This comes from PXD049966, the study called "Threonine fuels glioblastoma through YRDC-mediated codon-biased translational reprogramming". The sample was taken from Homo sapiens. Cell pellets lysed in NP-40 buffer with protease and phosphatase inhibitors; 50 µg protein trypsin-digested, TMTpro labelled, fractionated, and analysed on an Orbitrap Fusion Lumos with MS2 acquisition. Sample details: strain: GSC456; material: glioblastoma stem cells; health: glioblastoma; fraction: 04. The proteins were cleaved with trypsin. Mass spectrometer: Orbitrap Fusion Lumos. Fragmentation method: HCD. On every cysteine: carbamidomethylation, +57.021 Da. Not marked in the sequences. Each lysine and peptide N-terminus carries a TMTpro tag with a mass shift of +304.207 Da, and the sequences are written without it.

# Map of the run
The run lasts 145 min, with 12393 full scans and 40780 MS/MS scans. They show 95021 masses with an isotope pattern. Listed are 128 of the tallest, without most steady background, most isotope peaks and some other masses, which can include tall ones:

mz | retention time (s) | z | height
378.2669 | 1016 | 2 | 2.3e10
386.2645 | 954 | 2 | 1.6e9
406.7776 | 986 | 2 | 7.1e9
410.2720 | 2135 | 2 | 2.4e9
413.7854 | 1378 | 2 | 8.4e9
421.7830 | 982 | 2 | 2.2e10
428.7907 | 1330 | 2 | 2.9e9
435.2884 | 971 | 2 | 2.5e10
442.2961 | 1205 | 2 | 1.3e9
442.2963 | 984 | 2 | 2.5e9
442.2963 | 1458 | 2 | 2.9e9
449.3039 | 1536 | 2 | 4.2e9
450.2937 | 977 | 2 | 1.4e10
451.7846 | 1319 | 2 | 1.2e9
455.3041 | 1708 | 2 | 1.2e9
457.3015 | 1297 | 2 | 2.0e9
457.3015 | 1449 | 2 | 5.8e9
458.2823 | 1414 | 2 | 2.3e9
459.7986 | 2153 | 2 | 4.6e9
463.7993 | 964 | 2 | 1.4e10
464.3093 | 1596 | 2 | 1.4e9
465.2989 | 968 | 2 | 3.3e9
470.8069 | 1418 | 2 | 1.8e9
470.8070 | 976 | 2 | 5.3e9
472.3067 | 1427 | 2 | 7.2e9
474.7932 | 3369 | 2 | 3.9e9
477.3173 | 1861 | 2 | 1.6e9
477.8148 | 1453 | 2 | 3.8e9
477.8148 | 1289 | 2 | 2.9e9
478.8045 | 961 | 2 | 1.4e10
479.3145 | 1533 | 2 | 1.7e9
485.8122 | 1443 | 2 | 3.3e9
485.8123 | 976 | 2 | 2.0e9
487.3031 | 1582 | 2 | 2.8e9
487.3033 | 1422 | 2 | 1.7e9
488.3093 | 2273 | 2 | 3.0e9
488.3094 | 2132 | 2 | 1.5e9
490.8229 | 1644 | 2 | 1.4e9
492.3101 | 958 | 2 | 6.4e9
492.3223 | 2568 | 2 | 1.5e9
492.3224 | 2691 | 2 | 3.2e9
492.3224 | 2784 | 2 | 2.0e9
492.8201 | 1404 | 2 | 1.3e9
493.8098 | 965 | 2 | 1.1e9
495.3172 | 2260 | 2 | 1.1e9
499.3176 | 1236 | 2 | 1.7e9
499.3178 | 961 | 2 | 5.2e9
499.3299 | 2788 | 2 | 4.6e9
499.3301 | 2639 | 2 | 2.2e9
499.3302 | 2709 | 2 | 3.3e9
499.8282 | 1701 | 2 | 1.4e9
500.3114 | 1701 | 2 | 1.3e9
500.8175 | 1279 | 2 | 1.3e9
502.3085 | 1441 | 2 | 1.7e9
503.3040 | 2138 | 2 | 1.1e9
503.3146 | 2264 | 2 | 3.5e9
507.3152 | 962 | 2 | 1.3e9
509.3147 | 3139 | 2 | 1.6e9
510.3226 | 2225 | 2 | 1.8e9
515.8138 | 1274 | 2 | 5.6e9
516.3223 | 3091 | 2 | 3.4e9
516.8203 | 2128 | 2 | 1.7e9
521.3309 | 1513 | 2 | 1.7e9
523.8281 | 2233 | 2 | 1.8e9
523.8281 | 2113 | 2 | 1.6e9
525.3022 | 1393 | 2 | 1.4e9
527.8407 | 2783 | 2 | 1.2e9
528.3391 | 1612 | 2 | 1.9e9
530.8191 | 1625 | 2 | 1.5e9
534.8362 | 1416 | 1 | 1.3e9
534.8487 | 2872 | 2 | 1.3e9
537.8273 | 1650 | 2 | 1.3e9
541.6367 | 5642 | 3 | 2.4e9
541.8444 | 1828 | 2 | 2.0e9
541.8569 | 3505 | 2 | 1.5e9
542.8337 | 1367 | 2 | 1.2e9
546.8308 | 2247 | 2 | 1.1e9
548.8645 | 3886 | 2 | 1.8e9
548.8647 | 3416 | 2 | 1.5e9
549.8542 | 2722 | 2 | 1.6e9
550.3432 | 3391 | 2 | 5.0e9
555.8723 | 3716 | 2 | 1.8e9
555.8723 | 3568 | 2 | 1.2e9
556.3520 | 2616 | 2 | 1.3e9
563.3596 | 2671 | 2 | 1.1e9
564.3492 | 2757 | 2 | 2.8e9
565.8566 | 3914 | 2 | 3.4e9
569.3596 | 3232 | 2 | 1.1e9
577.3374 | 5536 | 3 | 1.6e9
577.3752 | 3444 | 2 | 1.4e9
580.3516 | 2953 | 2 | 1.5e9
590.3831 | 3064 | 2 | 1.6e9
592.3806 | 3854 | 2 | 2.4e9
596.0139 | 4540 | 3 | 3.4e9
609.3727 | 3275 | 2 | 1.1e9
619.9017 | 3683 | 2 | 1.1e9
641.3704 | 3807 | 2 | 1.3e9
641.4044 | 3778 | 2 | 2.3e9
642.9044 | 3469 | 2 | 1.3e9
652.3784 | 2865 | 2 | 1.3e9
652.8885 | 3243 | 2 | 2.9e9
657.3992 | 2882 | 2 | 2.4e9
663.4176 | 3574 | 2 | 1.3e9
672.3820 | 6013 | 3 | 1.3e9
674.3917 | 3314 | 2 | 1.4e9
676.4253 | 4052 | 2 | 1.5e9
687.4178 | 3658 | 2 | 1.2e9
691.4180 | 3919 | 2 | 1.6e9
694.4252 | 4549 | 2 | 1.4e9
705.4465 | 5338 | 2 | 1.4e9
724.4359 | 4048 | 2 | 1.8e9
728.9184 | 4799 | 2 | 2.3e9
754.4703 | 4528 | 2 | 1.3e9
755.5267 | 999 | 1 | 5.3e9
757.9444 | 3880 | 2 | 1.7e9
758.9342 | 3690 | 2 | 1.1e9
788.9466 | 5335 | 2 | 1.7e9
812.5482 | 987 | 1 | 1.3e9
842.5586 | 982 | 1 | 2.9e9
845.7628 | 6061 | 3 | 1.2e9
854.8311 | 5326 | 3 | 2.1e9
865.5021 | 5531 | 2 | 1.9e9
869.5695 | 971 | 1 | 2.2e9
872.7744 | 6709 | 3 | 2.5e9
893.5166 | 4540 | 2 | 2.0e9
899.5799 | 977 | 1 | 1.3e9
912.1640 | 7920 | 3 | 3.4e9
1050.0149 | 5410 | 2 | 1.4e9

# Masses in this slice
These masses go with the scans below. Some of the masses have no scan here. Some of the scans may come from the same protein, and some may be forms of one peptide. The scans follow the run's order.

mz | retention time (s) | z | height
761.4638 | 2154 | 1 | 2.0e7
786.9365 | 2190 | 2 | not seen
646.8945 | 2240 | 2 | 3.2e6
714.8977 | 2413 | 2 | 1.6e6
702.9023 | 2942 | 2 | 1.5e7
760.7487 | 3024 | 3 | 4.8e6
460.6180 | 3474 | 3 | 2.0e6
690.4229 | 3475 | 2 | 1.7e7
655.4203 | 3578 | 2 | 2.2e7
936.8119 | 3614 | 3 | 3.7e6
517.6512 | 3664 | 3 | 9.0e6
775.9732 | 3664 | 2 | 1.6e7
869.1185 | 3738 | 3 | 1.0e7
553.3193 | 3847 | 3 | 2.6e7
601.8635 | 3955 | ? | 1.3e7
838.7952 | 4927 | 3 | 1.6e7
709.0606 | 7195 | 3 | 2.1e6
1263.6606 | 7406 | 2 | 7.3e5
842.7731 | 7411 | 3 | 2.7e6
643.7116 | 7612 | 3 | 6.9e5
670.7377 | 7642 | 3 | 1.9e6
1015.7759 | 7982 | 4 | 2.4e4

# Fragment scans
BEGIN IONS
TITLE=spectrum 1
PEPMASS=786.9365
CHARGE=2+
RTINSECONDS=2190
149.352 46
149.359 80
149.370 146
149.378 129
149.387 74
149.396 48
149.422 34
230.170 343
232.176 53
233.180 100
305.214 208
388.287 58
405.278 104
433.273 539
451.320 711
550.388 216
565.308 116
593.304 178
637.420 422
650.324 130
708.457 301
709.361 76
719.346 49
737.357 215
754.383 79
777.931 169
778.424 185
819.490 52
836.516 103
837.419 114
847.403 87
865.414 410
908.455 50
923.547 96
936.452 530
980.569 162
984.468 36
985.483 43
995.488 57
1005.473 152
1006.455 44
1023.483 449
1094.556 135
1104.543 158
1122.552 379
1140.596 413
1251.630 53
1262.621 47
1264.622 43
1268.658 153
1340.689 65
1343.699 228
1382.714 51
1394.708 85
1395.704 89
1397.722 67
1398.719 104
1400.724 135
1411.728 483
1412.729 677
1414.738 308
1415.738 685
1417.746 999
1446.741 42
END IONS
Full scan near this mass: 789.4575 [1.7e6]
Potential peptides:
* QCGSQASVK (high, 99%)
Peak annotations: y1 +K at 451.320; y2 +V at 550.388; y3 +S at 637.420; y4 +A at 708.457; y5 +Q at 836.516; y6 +S at 923.547; y7 +G at 980.569; y8 +C at 1140.596; b1 +Q at 433.273; b2 +C at 593.304; b3 +G at 650.324; b4 +S at 737.357; b5 +Q at 865.414; b6 +A at 936.452; b7 +S at 1023.483; b8 +V at 1122.552; y5-NH3 at 819.490; b4-H2O at 719.346; b5-H2O at 847.403; b7-H2O at 1005.473; b7-NH3 at 1006.455; b8-H2O at 1104.543; a1 at 405.278; a2 at 565.308; a4 at 709.361; a5 at 837.419; a6 at 908.455; a7 at 995.488; a8 at 1094.556; prec-H2O 2+ at 777.931; prec-NH3 2+ at 778.424; tag ion at 305.214

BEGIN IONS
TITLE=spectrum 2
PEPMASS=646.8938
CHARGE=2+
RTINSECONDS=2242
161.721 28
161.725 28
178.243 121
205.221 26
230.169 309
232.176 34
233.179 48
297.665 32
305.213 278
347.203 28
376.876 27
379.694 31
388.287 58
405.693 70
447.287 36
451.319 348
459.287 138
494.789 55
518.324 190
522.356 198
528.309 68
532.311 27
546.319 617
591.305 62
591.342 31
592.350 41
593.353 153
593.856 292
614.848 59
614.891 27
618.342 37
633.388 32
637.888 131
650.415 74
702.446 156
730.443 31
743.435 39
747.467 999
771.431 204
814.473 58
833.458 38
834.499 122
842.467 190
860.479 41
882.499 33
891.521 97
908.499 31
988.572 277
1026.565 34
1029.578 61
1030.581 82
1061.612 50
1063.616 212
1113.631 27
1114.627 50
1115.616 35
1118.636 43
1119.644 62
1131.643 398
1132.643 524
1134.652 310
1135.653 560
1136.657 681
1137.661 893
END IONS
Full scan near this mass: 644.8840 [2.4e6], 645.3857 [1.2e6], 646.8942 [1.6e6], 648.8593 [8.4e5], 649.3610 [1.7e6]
Potential peptides:
* PGSPQAK (high, 99%)
Peak annotations: y1 +K at 451.319; y2 +A at 522.356; y3 +Q at 650.415; y4 +P at 747.467; y5 +S at 834.499; y6 +G at 891.521; b2 +PG at 459.287; b3 +S at 546.319; b5 +PQ at 771.431; b6 +A at 842.467; y3-NH3 at 633.388; y4-NH3 at 730.443; b3-H2O at 528.309; a3 at 518.324; a5 at 743.435; a6 at 814.473; prec-H2O 2+ at 637.888; tag ion at 305.213

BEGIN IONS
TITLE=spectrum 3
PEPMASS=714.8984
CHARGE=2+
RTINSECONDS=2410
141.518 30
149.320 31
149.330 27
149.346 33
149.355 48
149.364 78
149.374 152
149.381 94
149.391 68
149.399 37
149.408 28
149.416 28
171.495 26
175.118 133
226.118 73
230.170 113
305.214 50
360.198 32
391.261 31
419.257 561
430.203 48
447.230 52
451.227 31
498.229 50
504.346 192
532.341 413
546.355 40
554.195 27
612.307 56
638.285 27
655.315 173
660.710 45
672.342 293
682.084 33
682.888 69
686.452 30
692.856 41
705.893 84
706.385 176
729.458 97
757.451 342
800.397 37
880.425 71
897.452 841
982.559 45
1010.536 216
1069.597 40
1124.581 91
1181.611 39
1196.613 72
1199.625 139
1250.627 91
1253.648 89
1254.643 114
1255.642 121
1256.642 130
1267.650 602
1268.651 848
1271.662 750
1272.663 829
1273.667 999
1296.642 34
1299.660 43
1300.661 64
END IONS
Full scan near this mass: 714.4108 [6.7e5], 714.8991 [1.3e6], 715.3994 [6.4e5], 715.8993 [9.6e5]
Potential peptides:
* NLPQPQSGQR (high, 99%)
Peak annotations: y1 +R at 175.118; y3 +GQ at 360.198; y4 +S at 447.230; y6 +PQ at 672.342; y7 +Q at 800.397; y8 +P at 897.452; y9 +L at 1010.536; b1 +N at 419.257; b2 +L at 532.341; b4 +PQ at 757.451; b6 +PQ at 982.559; b7 +S at 1069.597; y4-NH3 at 430.203; y6-NH3 at 655.315; y8-NH3 at 880.425; a1 at 391.261; a2 at 504.346; a4 at 729.458; prec-H2O 2+ at 705.893; prec-NH3 2+ at 706.385; PQPQ internal at 451.227; PQSGQ internal at 498.229; tag ion at 305.214

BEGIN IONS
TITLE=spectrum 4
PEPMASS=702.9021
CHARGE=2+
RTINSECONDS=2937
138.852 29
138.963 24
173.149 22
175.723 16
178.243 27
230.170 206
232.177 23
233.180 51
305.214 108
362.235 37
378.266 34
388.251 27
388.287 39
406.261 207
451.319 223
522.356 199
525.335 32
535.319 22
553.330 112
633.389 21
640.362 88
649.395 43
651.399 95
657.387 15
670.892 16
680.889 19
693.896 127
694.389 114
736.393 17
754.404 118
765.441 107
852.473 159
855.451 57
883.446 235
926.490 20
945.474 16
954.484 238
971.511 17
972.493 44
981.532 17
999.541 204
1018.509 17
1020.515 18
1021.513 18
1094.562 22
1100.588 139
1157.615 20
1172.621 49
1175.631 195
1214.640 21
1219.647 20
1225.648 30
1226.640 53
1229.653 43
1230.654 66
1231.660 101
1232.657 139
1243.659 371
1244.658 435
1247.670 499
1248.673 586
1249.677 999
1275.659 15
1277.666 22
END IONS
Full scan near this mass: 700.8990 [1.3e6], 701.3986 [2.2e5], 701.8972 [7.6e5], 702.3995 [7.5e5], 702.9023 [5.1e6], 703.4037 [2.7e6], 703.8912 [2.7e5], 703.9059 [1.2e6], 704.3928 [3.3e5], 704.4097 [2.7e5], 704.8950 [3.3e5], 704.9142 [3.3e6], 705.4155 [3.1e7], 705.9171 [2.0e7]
Potential peptides:
* TFSNEAK (high, 99%)
Peak annotations: y1 +K at 451.319; y2 +A at 522.356; y3 +E at 651.399; y4 +N at 765.441; y5 +S at 852.473; y6 +F at 999.541; b1 +T at 406.261; b2 +F at 553.330; b3 +S at 640.362; b4 +N at 754.404; b5 +E at 883.446; b6 +A at 954.484; y3-H2O at 633.389; y6-H2O at 981.532; b2-H2O at 535.319; b4-H2O at 736.393; a1 at 378.266; a2 at 525.335; a5 at 855.451; a6 at 926.490; prec-H2O 2+ at 693.896; prec-NH3 2+ at 694.389; tag ion at 305.214

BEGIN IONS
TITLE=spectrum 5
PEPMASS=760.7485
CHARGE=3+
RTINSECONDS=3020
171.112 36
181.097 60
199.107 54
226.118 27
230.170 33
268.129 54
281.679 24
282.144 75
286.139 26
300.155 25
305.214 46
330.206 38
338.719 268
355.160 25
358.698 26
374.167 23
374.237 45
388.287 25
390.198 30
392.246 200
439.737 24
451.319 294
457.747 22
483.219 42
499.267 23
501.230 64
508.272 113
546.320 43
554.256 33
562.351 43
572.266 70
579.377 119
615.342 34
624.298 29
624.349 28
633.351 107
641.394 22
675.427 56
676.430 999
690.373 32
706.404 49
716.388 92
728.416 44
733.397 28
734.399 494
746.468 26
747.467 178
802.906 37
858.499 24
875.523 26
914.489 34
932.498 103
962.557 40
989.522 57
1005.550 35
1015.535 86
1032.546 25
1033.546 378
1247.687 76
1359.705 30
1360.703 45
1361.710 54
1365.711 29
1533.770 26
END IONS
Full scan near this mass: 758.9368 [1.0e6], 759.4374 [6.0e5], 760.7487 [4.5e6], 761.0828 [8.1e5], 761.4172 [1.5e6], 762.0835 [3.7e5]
Potential peptides:
* SPGSTPTTPTSSQAPQK (high, 99%)
Peak annotations: y1 +K at 451.319; y2 +Q at 579.377; y3 +P at 676.430; y3 2+ at 338.719; y4 +A at 747.467; y4 2+ at 374.237; y5 +Q at 875.523; y6 +S at 962.557; y9 +PTS at 1247.687; y9 2+ at 624.349; b1 +S at 392.246; b3 +PG at 546.320; b4 +S at 633.351; b5 +T at 734.399; b7 +PT at 932.498; b8 +T at 1033.546; b13 at 1533.770; y2-NH3 at 562.351; y2-NH3 2+ at 281.679; y3-NH3 2+ at 330.206; y5-NH3 at 858.499; b4-H2O at 615.342; b5-H2O at 716.388; b7-H2O at 914.489; b8-H2O at 1015.535; a5 at 706.404; a8 at 1005.550; TP-CO internal at 171.112; TP-H2O internal at 181.097; TP internal at 199.107; PQ internal at 226.118; STP-H2O internal at 268.129; TPT-H2O internal at 282.144; STP internal at 286.139; TPT internal at 300.155; SSQA internal at 374.167; PTSSQ internal at 501.230; PTSSQA internal at 572.266; tag ion at 305.214

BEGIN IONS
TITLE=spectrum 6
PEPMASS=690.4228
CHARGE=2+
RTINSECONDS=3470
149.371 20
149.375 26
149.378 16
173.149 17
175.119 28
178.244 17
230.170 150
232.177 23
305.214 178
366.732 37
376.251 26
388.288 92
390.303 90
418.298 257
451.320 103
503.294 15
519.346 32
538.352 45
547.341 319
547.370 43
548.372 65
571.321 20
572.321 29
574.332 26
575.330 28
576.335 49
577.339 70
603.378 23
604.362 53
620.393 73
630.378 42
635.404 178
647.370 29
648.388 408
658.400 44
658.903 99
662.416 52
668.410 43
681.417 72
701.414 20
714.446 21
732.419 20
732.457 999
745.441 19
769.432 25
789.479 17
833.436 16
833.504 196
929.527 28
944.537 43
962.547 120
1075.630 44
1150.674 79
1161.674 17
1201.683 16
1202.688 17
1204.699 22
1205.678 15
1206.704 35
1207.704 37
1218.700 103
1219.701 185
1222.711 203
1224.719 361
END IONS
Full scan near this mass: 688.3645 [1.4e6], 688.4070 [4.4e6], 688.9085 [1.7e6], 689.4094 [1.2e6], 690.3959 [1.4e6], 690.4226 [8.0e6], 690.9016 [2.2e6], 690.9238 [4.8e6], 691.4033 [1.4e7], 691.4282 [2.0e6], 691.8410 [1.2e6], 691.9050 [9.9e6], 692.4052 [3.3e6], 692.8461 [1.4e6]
Potential peptides:
* LETPPSK (high, 99%)
Peak annotations: y1 +K at 451.320; y2 +S at 538.352; y3 +P at 635.404; y4 +P at 732.457; y4 2+ at 366.732; y5 +T at 833.504; y6 +E at 962.547; b1 +L at 418.298; b2 +E at 547.341; b3 +T at 648.388; b4 +P at 745.441; b6 +PS at 929.527; y4-H2O at 714.446; y6-H2O at 944.537; b3-H2O at 630.378; a1 at 390.303; a2 at 519.346; a3 at 620.393; prec-H2O 2+ at 681.417; tag ion at 305.214

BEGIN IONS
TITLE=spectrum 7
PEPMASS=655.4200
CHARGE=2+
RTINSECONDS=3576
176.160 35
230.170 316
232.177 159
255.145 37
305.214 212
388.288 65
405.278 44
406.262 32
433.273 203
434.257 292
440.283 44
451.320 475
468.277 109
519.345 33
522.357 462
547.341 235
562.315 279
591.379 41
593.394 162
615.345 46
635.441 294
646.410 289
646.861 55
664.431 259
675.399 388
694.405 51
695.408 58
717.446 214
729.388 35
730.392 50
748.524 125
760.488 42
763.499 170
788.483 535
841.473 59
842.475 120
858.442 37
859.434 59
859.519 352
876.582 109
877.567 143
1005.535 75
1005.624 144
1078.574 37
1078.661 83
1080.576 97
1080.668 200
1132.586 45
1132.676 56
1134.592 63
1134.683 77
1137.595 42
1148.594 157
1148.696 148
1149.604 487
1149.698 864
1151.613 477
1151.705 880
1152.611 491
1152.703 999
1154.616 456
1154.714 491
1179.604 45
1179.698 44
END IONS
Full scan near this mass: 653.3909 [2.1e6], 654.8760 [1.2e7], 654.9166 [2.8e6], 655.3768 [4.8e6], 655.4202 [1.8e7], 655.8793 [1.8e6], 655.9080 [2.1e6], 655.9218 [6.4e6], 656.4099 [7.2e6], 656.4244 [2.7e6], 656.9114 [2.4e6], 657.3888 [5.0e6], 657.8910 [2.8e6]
Potential peptides:
* ELVAAAK (high, 99%)
Peak annotations: y1 +K at 451.320; y2 +A at 522.357; y3 +A at 593.394; y4 +A at 664.431; y5 +V at 763.499; y6 +L at 876.582; b1 +E at 434.257; b2 +L at 547.341; b3 +V at 646.410; b4 +A at 717.446; b5 +A at 788.483; b6 +A at 859.519; a1 at 406.262; a2 at 519.345; a5 at 760.488; tag ion at 305.214

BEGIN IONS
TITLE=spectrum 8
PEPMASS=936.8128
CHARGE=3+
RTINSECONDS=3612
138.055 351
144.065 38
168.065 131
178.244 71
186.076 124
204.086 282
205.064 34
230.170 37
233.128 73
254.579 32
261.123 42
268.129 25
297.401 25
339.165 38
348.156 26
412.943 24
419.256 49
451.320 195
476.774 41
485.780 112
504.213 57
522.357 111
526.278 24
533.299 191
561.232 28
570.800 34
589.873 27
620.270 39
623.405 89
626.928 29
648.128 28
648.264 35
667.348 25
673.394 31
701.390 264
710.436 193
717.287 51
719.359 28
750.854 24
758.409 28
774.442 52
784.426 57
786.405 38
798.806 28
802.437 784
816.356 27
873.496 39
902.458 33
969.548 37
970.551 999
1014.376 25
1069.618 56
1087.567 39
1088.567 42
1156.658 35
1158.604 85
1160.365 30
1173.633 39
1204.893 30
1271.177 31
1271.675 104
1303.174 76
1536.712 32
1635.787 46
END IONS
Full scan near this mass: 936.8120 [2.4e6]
Potential peptides:
* NNPATPSTAM(+15.99)GSSVPYSTAK, carrying O-linked sugar of composition HexNAc1 (+203.079 Da) at an undetermined site (fairly high, 90%)
Peak annotations: y1 +K at 451.320; y2 +A at 522.357; y3 +T at 623.405; y4 +S at 710.436; y5 +Y at 873.496; y6 +P at 970.551; y6 2+ at 485.780; y7 +V at 1069.618; y8 +S at 1156.658; y15 2+ at 902.458; b1 +N at 419.256; b2 +N at 533.299; b4 +PA at 701.390; b5 +T at 802.437; b8 +PST at 1087.567; b9 +A at 1158.604; b13 at 1536.712; b14 +V at 1635.787; y6-H2O 2+ at 476.774; b5-H2O at 784.426; a4 at 673.394; a5 at 774.442; oxonium HexNAc fragment at 138.055; oxonium HexNAc fragment at 144.065; oxonium HexNAc-2H2O at 168.065; oxonium HexNAc-H2O at 186.076; oxonium HexNAc at 204.086; Y0 2+ at 1303.174; M(+15.99)G internal at 205.064; PY-CO internal at 233.128; PY internal at 261.123; PYS internal at 348.156; PSTAM(+15.99) internal at 504.213; PSTAM(+15.99)G internal at 561.232; b8 isotope at 1088.567

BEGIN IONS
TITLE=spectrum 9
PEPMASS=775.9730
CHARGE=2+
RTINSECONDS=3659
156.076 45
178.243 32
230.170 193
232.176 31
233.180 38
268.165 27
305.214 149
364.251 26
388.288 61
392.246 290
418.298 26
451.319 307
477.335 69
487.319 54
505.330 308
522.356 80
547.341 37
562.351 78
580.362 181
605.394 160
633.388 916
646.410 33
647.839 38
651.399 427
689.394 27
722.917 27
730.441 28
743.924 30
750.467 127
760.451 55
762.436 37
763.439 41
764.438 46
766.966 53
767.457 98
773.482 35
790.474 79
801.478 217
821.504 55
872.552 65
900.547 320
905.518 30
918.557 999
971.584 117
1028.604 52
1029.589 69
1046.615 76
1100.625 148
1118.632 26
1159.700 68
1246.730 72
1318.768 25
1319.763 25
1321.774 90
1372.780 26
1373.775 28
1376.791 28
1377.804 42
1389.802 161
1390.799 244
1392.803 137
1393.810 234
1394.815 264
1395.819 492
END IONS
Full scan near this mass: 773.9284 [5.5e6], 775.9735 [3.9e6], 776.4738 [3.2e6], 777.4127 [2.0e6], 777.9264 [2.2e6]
Potential peptides:
* SLQPAVAEK (high, 99%)
Peak annotations: y1 +K at 451.319; y2 +E at 580.362; y3 +A at 651.399; y4 +V at 750.467; y5 +A at 821.504; y6 +P at 918.557; y7 +Q at 1046.615; y8 +L at 1159.700; b1 +S at 392.246; b2 +L at 505.330; b3 +Q at 633.388; b4 +P at 730.441; b5 +A at 801.478; b6 +V at 900.547; b7 +A at 971.584; b8 +E at 1100.625; y2-H2O at 562.351; y7-H2O at 1028.604; y7-NH3 at 1029.589; b2-H2O at 487.319; a1 at 364.251; a2 at 477.335; a3 at 605.394; a5 at 773.482; a6 at 872.552; prec-H2O 2+ at 766.966; prec-NH3 2+ at 767.457; PAV internal at 268.165; tag ion at 305.214

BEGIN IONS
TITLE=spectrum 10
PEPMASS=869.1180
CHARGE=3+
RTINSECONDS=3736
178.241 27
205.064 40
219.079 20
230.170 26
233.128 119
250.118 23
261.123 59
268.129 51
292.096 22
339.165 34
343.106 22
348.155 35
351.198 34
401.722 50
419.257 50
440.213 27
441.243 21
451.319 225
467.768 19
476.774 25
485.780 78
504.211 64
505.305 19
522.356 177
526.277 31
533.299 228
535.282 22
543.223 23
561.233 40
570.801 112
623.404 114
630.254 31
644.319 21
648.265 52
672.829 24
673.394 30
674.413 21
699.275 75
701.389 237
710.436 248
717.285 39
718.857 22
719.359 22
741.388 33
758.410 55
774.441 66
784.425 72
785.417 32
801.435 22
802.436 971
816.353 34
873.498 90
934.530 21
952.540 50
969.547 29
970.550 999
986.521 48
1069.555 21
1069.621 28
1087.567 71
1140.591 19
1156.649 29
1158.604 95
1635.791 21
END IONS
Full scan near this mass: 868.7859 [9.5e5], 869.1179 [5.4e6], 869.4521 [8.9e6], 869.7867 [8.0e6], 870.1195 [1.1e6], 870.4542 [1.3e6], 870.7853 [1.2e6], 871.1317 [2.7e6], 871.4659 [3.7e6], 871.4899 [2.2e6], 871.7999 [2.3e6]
Potential peptides:
* NNPATPSTAM(+15.99)GSSVPYSTAK (high, 99%)
Peak annotations: y1 +K at 451.319; y2 +A at 522.356; y3 +T at 623.404; y4 +S at 710.436; y5 +Y at 873.498; y6 +P at 970.550; y6 2+ at 485.780; y7 +V at 1069.621; y8 +S at 1156.649; b1 +N at 419.257; b2 +N at 533.299; b4 +PA at 701.389; b5 +T at 802.436; b7 +PS at 986.521; b8 +T at 1087.567; b9 +A at 1158.604; b14 at 1635.791; y6-H2O at 952.540; y6-H2O 2+ at 476.774; b5-H2O at 784.425; b5-NH3 at 785.417; b8-H2O at 1069.555; b9-H2O at 1140.591; a2 at 505.305; a4 at 673.394; a5 at 774.441; M(+15.99)G internal at 205.064; AM(+15.99) internal at 219.079; PY-CO internal at 233.128; PY internal at 261.123; M(+15.99)GS internal at 292.096; PYS internal at 348.155; PSTAM(+15.99) internal at 504.211; PSTAM(+15.99)G internal at 561.233

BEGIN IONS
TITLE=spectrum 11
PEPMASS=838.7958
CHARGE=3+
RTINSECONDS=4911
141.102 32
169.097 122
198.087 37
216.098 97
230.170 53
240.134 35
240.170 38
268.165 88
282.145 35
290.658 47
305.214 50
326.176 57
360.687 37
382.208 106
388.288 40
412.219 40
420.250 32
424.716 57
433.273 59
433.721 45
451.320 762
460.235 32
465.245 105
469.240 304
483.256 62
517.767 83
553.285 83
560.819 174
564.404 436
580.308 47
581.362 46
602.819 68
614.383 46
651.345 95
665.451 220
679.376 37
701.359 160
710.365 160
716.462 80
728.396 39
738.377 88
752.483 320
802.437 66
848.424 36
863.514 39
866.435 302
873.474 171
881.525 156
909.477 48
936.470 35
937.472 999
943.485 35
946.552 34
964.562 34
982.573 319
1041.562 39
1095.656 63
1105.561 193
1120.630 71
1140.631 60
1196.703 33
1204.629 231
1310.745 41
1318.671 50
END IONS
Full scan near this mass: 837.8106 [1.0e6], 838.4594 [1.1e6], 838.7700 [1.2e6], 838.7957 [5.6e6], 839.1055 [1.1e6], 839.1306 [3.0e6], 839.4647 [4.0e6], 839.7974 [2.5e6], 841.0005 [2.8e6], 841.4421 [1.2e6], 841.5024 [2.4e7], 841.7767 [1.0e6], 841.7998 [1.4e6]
Potential peptides:
* QM(+15.99)ASQAPAVNTLTESTLK (high, 99%)
Peak annotations: y1 +K at 451.320; y2 +L at 564.404; y3 +T at 665.451; y4 +S at 752.483; y5 +E at 881.525; y6 +T at 982.573; y7 +L at 1095.656; y8 +T at 1196.703; y9 +N at 1310.745; y17 2+ at 1041.562; b1 +Q at 433.273; b2 +M(+15.99) at 580.308; b3 +A at 651.345; b4 +S at 738.377; b5 +Q at 866.435; b6 +A at 937.472; b8 +PA at 1105.561; b9 +V at 1204.629; b10 +N at 1318.671; y5-H2O at 863.514; y6-H2O at 964.562; b5-CH4SO at 802.437; b5-H2O at 848.424; b6-CH4SO at 873.474; b9-CH4SO at 1140.631; a6 at 909.477; AP-CO internal at 141.102; AP internal at 169.097; SQ-H2O internal at 198.087; SQ internal at 216.098; APA internal at 240.134; PAV internal at 268.165; PAVN internal at 382.208; PAVNT internal at 483.256; tag ion at 305.214

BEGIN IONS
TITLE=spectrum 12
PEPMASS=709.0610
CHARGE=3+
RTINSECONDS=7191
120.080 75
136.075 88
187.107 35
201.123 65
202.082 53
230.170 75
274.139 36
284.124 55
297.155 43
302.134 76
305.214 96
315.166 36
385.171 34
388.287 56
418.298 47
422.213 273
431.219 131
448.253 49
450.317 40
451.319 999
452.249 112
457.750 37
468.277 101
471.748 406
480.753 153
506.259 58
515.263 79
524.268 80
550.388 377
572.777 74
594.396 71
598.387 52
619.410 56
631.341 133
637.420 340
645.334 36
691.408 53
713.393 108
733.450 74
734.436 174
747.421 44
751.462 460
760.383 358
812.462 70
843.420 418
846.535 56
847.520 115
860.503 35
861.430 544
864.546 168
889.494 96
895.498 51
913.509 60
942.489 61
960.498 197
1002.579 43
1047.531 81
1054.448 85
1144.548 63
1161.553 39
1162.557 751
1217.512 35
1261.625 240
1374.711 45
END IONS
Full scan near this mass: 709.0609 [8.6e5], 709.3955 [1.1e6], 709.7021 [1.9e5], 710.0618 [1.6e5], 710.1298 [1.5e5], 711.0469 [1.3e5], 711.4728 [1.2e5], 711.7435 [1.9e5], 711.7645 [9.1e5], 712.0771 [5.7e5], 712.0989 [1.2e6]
Potential peptides:
* YYETVSDVLNSVK (high, 99%)
Peak annotations: y1 +K at 451.319; y2 +V at 550.388; y3 +S at 637.420; y4 +N at 751.462; y5 +L at 864.546; b1 +Y at 468.277; b2 +Y at 631.341; b3 +E at 760.383; b4 +T at 861.430; b5 +V at 960.498; b6 +S at 1047.531; b7 +D at 1162.557; b8 +V at 1261.625; b9 +L at 1374.711; y3-H2O at 619.410; y4-H2O at 733.450; y4-NH3 at 734.436; y5-H2O at 846.535; y5-NH3 at 847.520; b4-H2O at 843.420; b5-H2O at 942.489; b7-H2O at 1144.548; VS internal at 187.107; TV internal at 201.123; NS internal at 202.082; VSD-H2O internal at 284.124; LNS-H2O internal at 297.155; VSD internal at 302.134; LNS internal at 315.166; Imm-Y at 136.075; tag ion at 305.214

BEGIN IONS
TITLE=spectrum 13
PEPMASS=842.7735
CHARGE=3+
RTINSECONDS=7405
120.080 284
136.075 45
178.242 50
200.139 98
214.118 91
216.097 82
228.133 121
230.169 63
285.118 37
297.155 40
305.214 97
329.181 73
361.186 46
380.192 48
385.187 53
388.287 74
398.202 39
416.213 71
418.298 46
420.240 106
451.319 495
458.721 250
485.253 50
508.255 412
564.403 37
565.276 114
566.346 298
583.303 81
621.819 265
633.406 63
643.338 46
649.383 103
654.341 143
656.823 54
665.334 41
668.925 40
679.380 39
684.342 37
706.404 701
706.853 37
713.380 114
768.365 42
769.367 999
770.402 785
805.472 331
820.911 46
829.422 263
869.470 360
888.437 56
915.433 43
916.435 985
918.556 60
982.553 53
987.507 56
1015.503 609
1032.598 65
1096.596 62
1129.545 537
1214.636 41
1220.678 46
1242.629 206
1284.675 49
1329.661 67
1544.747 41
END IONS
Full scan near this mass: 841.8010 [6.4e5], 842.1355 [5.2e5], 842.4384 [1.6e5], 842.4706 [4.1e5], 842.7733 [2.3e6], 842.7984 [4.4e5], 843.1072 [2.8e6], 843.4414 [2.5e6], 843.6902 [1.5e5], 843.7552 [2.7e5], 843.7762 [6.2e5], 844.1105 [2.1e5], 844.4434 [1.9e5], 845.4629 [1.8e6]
Potential peptides:
* DYADFVNLSTNLVGM(+15.99)DK (high, 99%)
Peak annotations: y1 +K at 451.319; y2 +D at 566.346; y3 +M(+15.99) at 713.380; y4 +G at 770.402; y5 +V at 869.470; y6 +L at 982.553; y7 +N at 1096.596; y9 +ST at 1284.675; b1 +D at 420.240; b2 +Y at 583.303; b3 +A at 654.341; b4 +D at 769.367; b5 +F at 916.435; b6 +V at 1015.503; b7 +N at 1129.545; b8 +L at 1242.629; b9 +S at 1329.661; b11 +TN at 1544.747; y3-CH4SO at 649.383; y4-CH4SO at 706.404; y5-CH4SO at 805.472; y6-CH4SO at 918.556; y7-CH4SO at 1032.598; y9-CH4SO at 1220.678; a5 at 888.437; a6 at 987.507; a8 at 1214.636; NL-CO internal at 200.139; VN internal at 214.118; TN internal at 216.097; NL internal at 228.133; TNL internal at 329.181; FVN internal at 361.186; NLST internal at 416.213; Imm-F at 120.080; Imm-Y at 136.075; tag ion at 305.214

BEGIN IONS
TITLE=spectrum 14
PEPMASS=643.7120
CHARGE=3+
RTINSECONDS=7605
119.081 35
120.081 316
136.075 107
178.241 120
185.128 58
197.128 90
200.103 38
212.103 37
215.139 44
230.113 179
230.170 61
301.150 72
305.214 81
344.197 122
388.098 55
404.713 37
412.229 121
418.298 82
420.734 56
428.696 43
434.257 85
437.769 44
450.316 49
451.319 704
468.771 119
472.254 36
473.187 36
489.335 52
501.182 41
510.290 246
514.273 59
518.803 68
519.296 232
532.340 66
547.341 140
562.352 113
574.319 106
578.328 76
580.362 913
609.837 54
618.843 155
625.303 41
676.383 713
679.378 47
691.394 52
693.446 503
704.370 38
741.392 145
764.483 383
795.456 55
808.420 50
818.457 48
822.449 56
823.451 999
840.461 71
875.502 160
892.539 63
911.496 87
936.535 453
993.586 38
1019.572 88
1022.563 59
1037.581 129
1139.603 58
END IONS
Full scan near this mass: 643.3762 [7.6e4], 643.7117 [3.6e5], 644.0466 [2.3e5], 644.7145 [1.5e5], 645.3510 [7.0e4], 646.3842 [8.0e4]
Potential peptides:
* ELEFLTQALEK (high, 99%)
Peak annotations: y1 +K at 451.319; y2 +E at 580.362; y3 +L at 693.446; y4 +A at 764.483; y5 +Q at 892.539; y6 +T at 993.586; b1 +E at 434.257; b2 +L at 547.341; b3 +E at 676.383; b4 +F at 823.451; b5 +L at 936.535; b6 +T at 1037.581; y2-H2O at 562.352; y5-H2O 2+ at 437.769; b6-H2O at 1019.572; a4 at 795.456; AL internal at 185.128; LT-H2O internal at 197.128; QA internal at 200.103; TQ-H2O internal at 212.103; LT internal at 215.139; TQ internal at 230.113; TQA internal at 301.150; Imm-F at 120.081; tag ion at 305.214

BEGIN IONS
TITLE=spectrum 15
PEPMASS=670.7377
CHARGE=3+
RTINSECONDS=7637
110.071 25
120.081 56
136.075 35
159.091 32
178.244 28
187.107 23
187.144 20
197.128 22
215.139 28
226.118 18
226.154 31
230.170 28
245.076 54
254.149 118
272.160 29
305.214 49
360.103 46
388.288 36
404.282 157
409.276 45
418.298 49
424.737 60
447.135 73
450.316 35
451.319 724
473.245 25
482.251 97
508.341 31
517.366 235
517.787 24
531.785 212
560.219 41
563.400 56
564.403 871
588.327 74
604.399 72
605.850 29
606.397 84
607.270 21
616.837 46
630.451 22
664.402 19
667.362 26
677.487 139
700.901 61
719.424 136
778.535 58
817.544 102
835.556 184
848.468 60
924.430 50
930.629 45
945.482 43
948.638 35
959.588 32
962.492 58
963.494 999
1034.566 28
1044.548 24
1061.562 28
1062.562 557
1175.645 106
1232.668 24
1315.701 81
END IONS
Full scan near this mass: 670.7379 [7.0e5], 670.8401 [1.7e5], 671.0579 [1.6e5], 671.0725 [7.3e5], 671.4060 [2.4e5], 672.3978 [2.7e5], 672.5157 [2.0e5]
Potential peptides:
* VISDEDVLGTLLK (high, 99%)
Peak annotations: y1 +K at 451.319; y2 +L at 564.403; y3 +L at 677.487; y4 +T at 778.535; y5 +G at 835.556; y6 +L at 948.638; b1 +V at 404.282; b2 +I at 517.366; b3 +S at 604.399; b4 +D at 719.424; b5 +E at 848.468; b6 +D at 963.494; b7 +V at 1062.562; b8 +L at 1175.645; b9 +G at 1232.668; y5-H2O at 817.544; y5-H2O 2+ at 409.276; y6-H2O at 930.629; b6-H2O at 945.482; b7-H2O at 1044.548; b10-H2O at 1315.701; a7 at 1034.566; TL-CO internal at 187.144; TL-H2O internal at 197.128; TL internal at 215.139; DE internal at 245.076; LGT-H2O internal at 254.149; LGT internal at 272.160; DED internal at 360.103; SDED internal at 447.135; tag ion at 305.214

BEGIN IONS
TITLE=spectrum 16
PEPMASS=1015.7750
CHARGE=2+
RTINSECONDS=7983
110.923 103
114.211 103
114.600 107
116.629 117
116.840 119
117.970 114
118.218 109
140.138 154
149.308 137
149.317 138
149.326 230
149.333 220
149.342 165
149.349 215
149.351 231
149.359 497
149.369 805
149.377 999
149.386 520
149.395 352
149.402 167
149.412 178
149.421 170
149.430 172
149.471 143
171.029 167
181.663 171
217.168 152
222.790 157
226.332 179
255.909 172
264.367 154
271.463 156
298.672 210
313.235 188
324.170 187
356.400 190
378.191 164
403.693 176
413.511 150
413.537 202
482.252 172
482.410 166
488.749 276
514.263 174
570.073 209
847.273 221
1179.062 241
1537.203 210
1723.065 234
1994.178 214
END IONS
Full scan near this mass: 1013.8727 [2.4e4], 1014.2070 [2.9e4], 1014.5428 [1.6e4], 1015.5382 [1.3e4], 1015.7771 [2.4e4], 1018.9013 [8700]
Potential peptides: no confident match

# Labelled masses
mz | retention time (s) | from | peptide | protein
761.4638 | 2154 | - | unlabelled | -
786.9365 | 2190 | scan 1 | QCGSQASVK | COG2
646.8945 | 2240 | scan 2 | PGSPQAK | NUP214
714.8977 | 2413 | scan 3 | NLPQPQSGQR | PLXNA1 (or a close relative)
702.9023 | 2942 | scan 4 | TFSNEAK | NUP214
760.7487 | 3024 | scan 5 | SPGSTPTTPTSSQAPQK | NUP214
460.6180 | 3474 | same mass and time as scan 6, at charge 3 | LETPPSK | NUP214
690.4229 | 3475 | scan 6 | LETPPSK | NUP214
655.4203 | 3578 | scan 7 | ELVAAAK | COG2
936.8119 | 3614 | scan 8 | NNPATPSTAM(+15.99)GSSVPYSTAK with O-linked sugar of composition HexNAc1 (+203.079 Da); the site is not settled | NUP214
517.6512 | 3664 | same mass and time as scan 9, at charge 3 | SLQPAVAEK | NUP214
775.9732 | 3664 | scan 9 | SLQPAVAEK | NUP214
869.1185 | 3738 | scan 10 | NNPATPSTAM(+15.99)GSSVPYSTAK | NUP214
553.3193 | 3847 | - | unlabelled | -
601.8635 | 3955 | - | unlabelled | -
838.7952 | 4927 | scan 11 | QM(+15.99)ASQAPAVNTLTESTLK | NUP214
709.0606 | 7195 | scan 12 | YYETVSDVLNSVK | COG2
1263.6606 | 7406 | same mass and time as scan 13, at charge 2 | DYADFVNLSTNLVGM(+15.99)DK | COG2
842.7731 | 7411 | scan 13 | DYADFVNLSTNLVGM(+15.99)DK | COG2
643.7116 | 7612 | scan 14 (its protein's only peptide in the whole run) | ELEFLTQALEK | TEDC2 (rests on one peptide)
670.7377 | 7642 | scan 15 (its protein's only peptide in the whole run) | VISDEDVLGTLLK | SETD9 (rests on one peptide)
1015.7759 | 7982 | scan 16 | unlabelled | -

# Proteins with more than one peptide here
- Scans 1, 7, 12 and 13: 4 peptides of Conserved oligomeric Golgi complex subunit 2 (COG2, Q14746). These scans cover residues 67-83, 357-365, 646-658 and 724-730 of its 738 residues.
- Scans 2, 4, 5, 6, 8, 9, 10 and 11: 7 peptides of Nuclear pore complex protein Nup214 (NUP214, P35658). These scans cover residues 127-133, 430-446, 676-691, 1100-1117, 1130-1149 and 1310-1316 of its 2090 residues.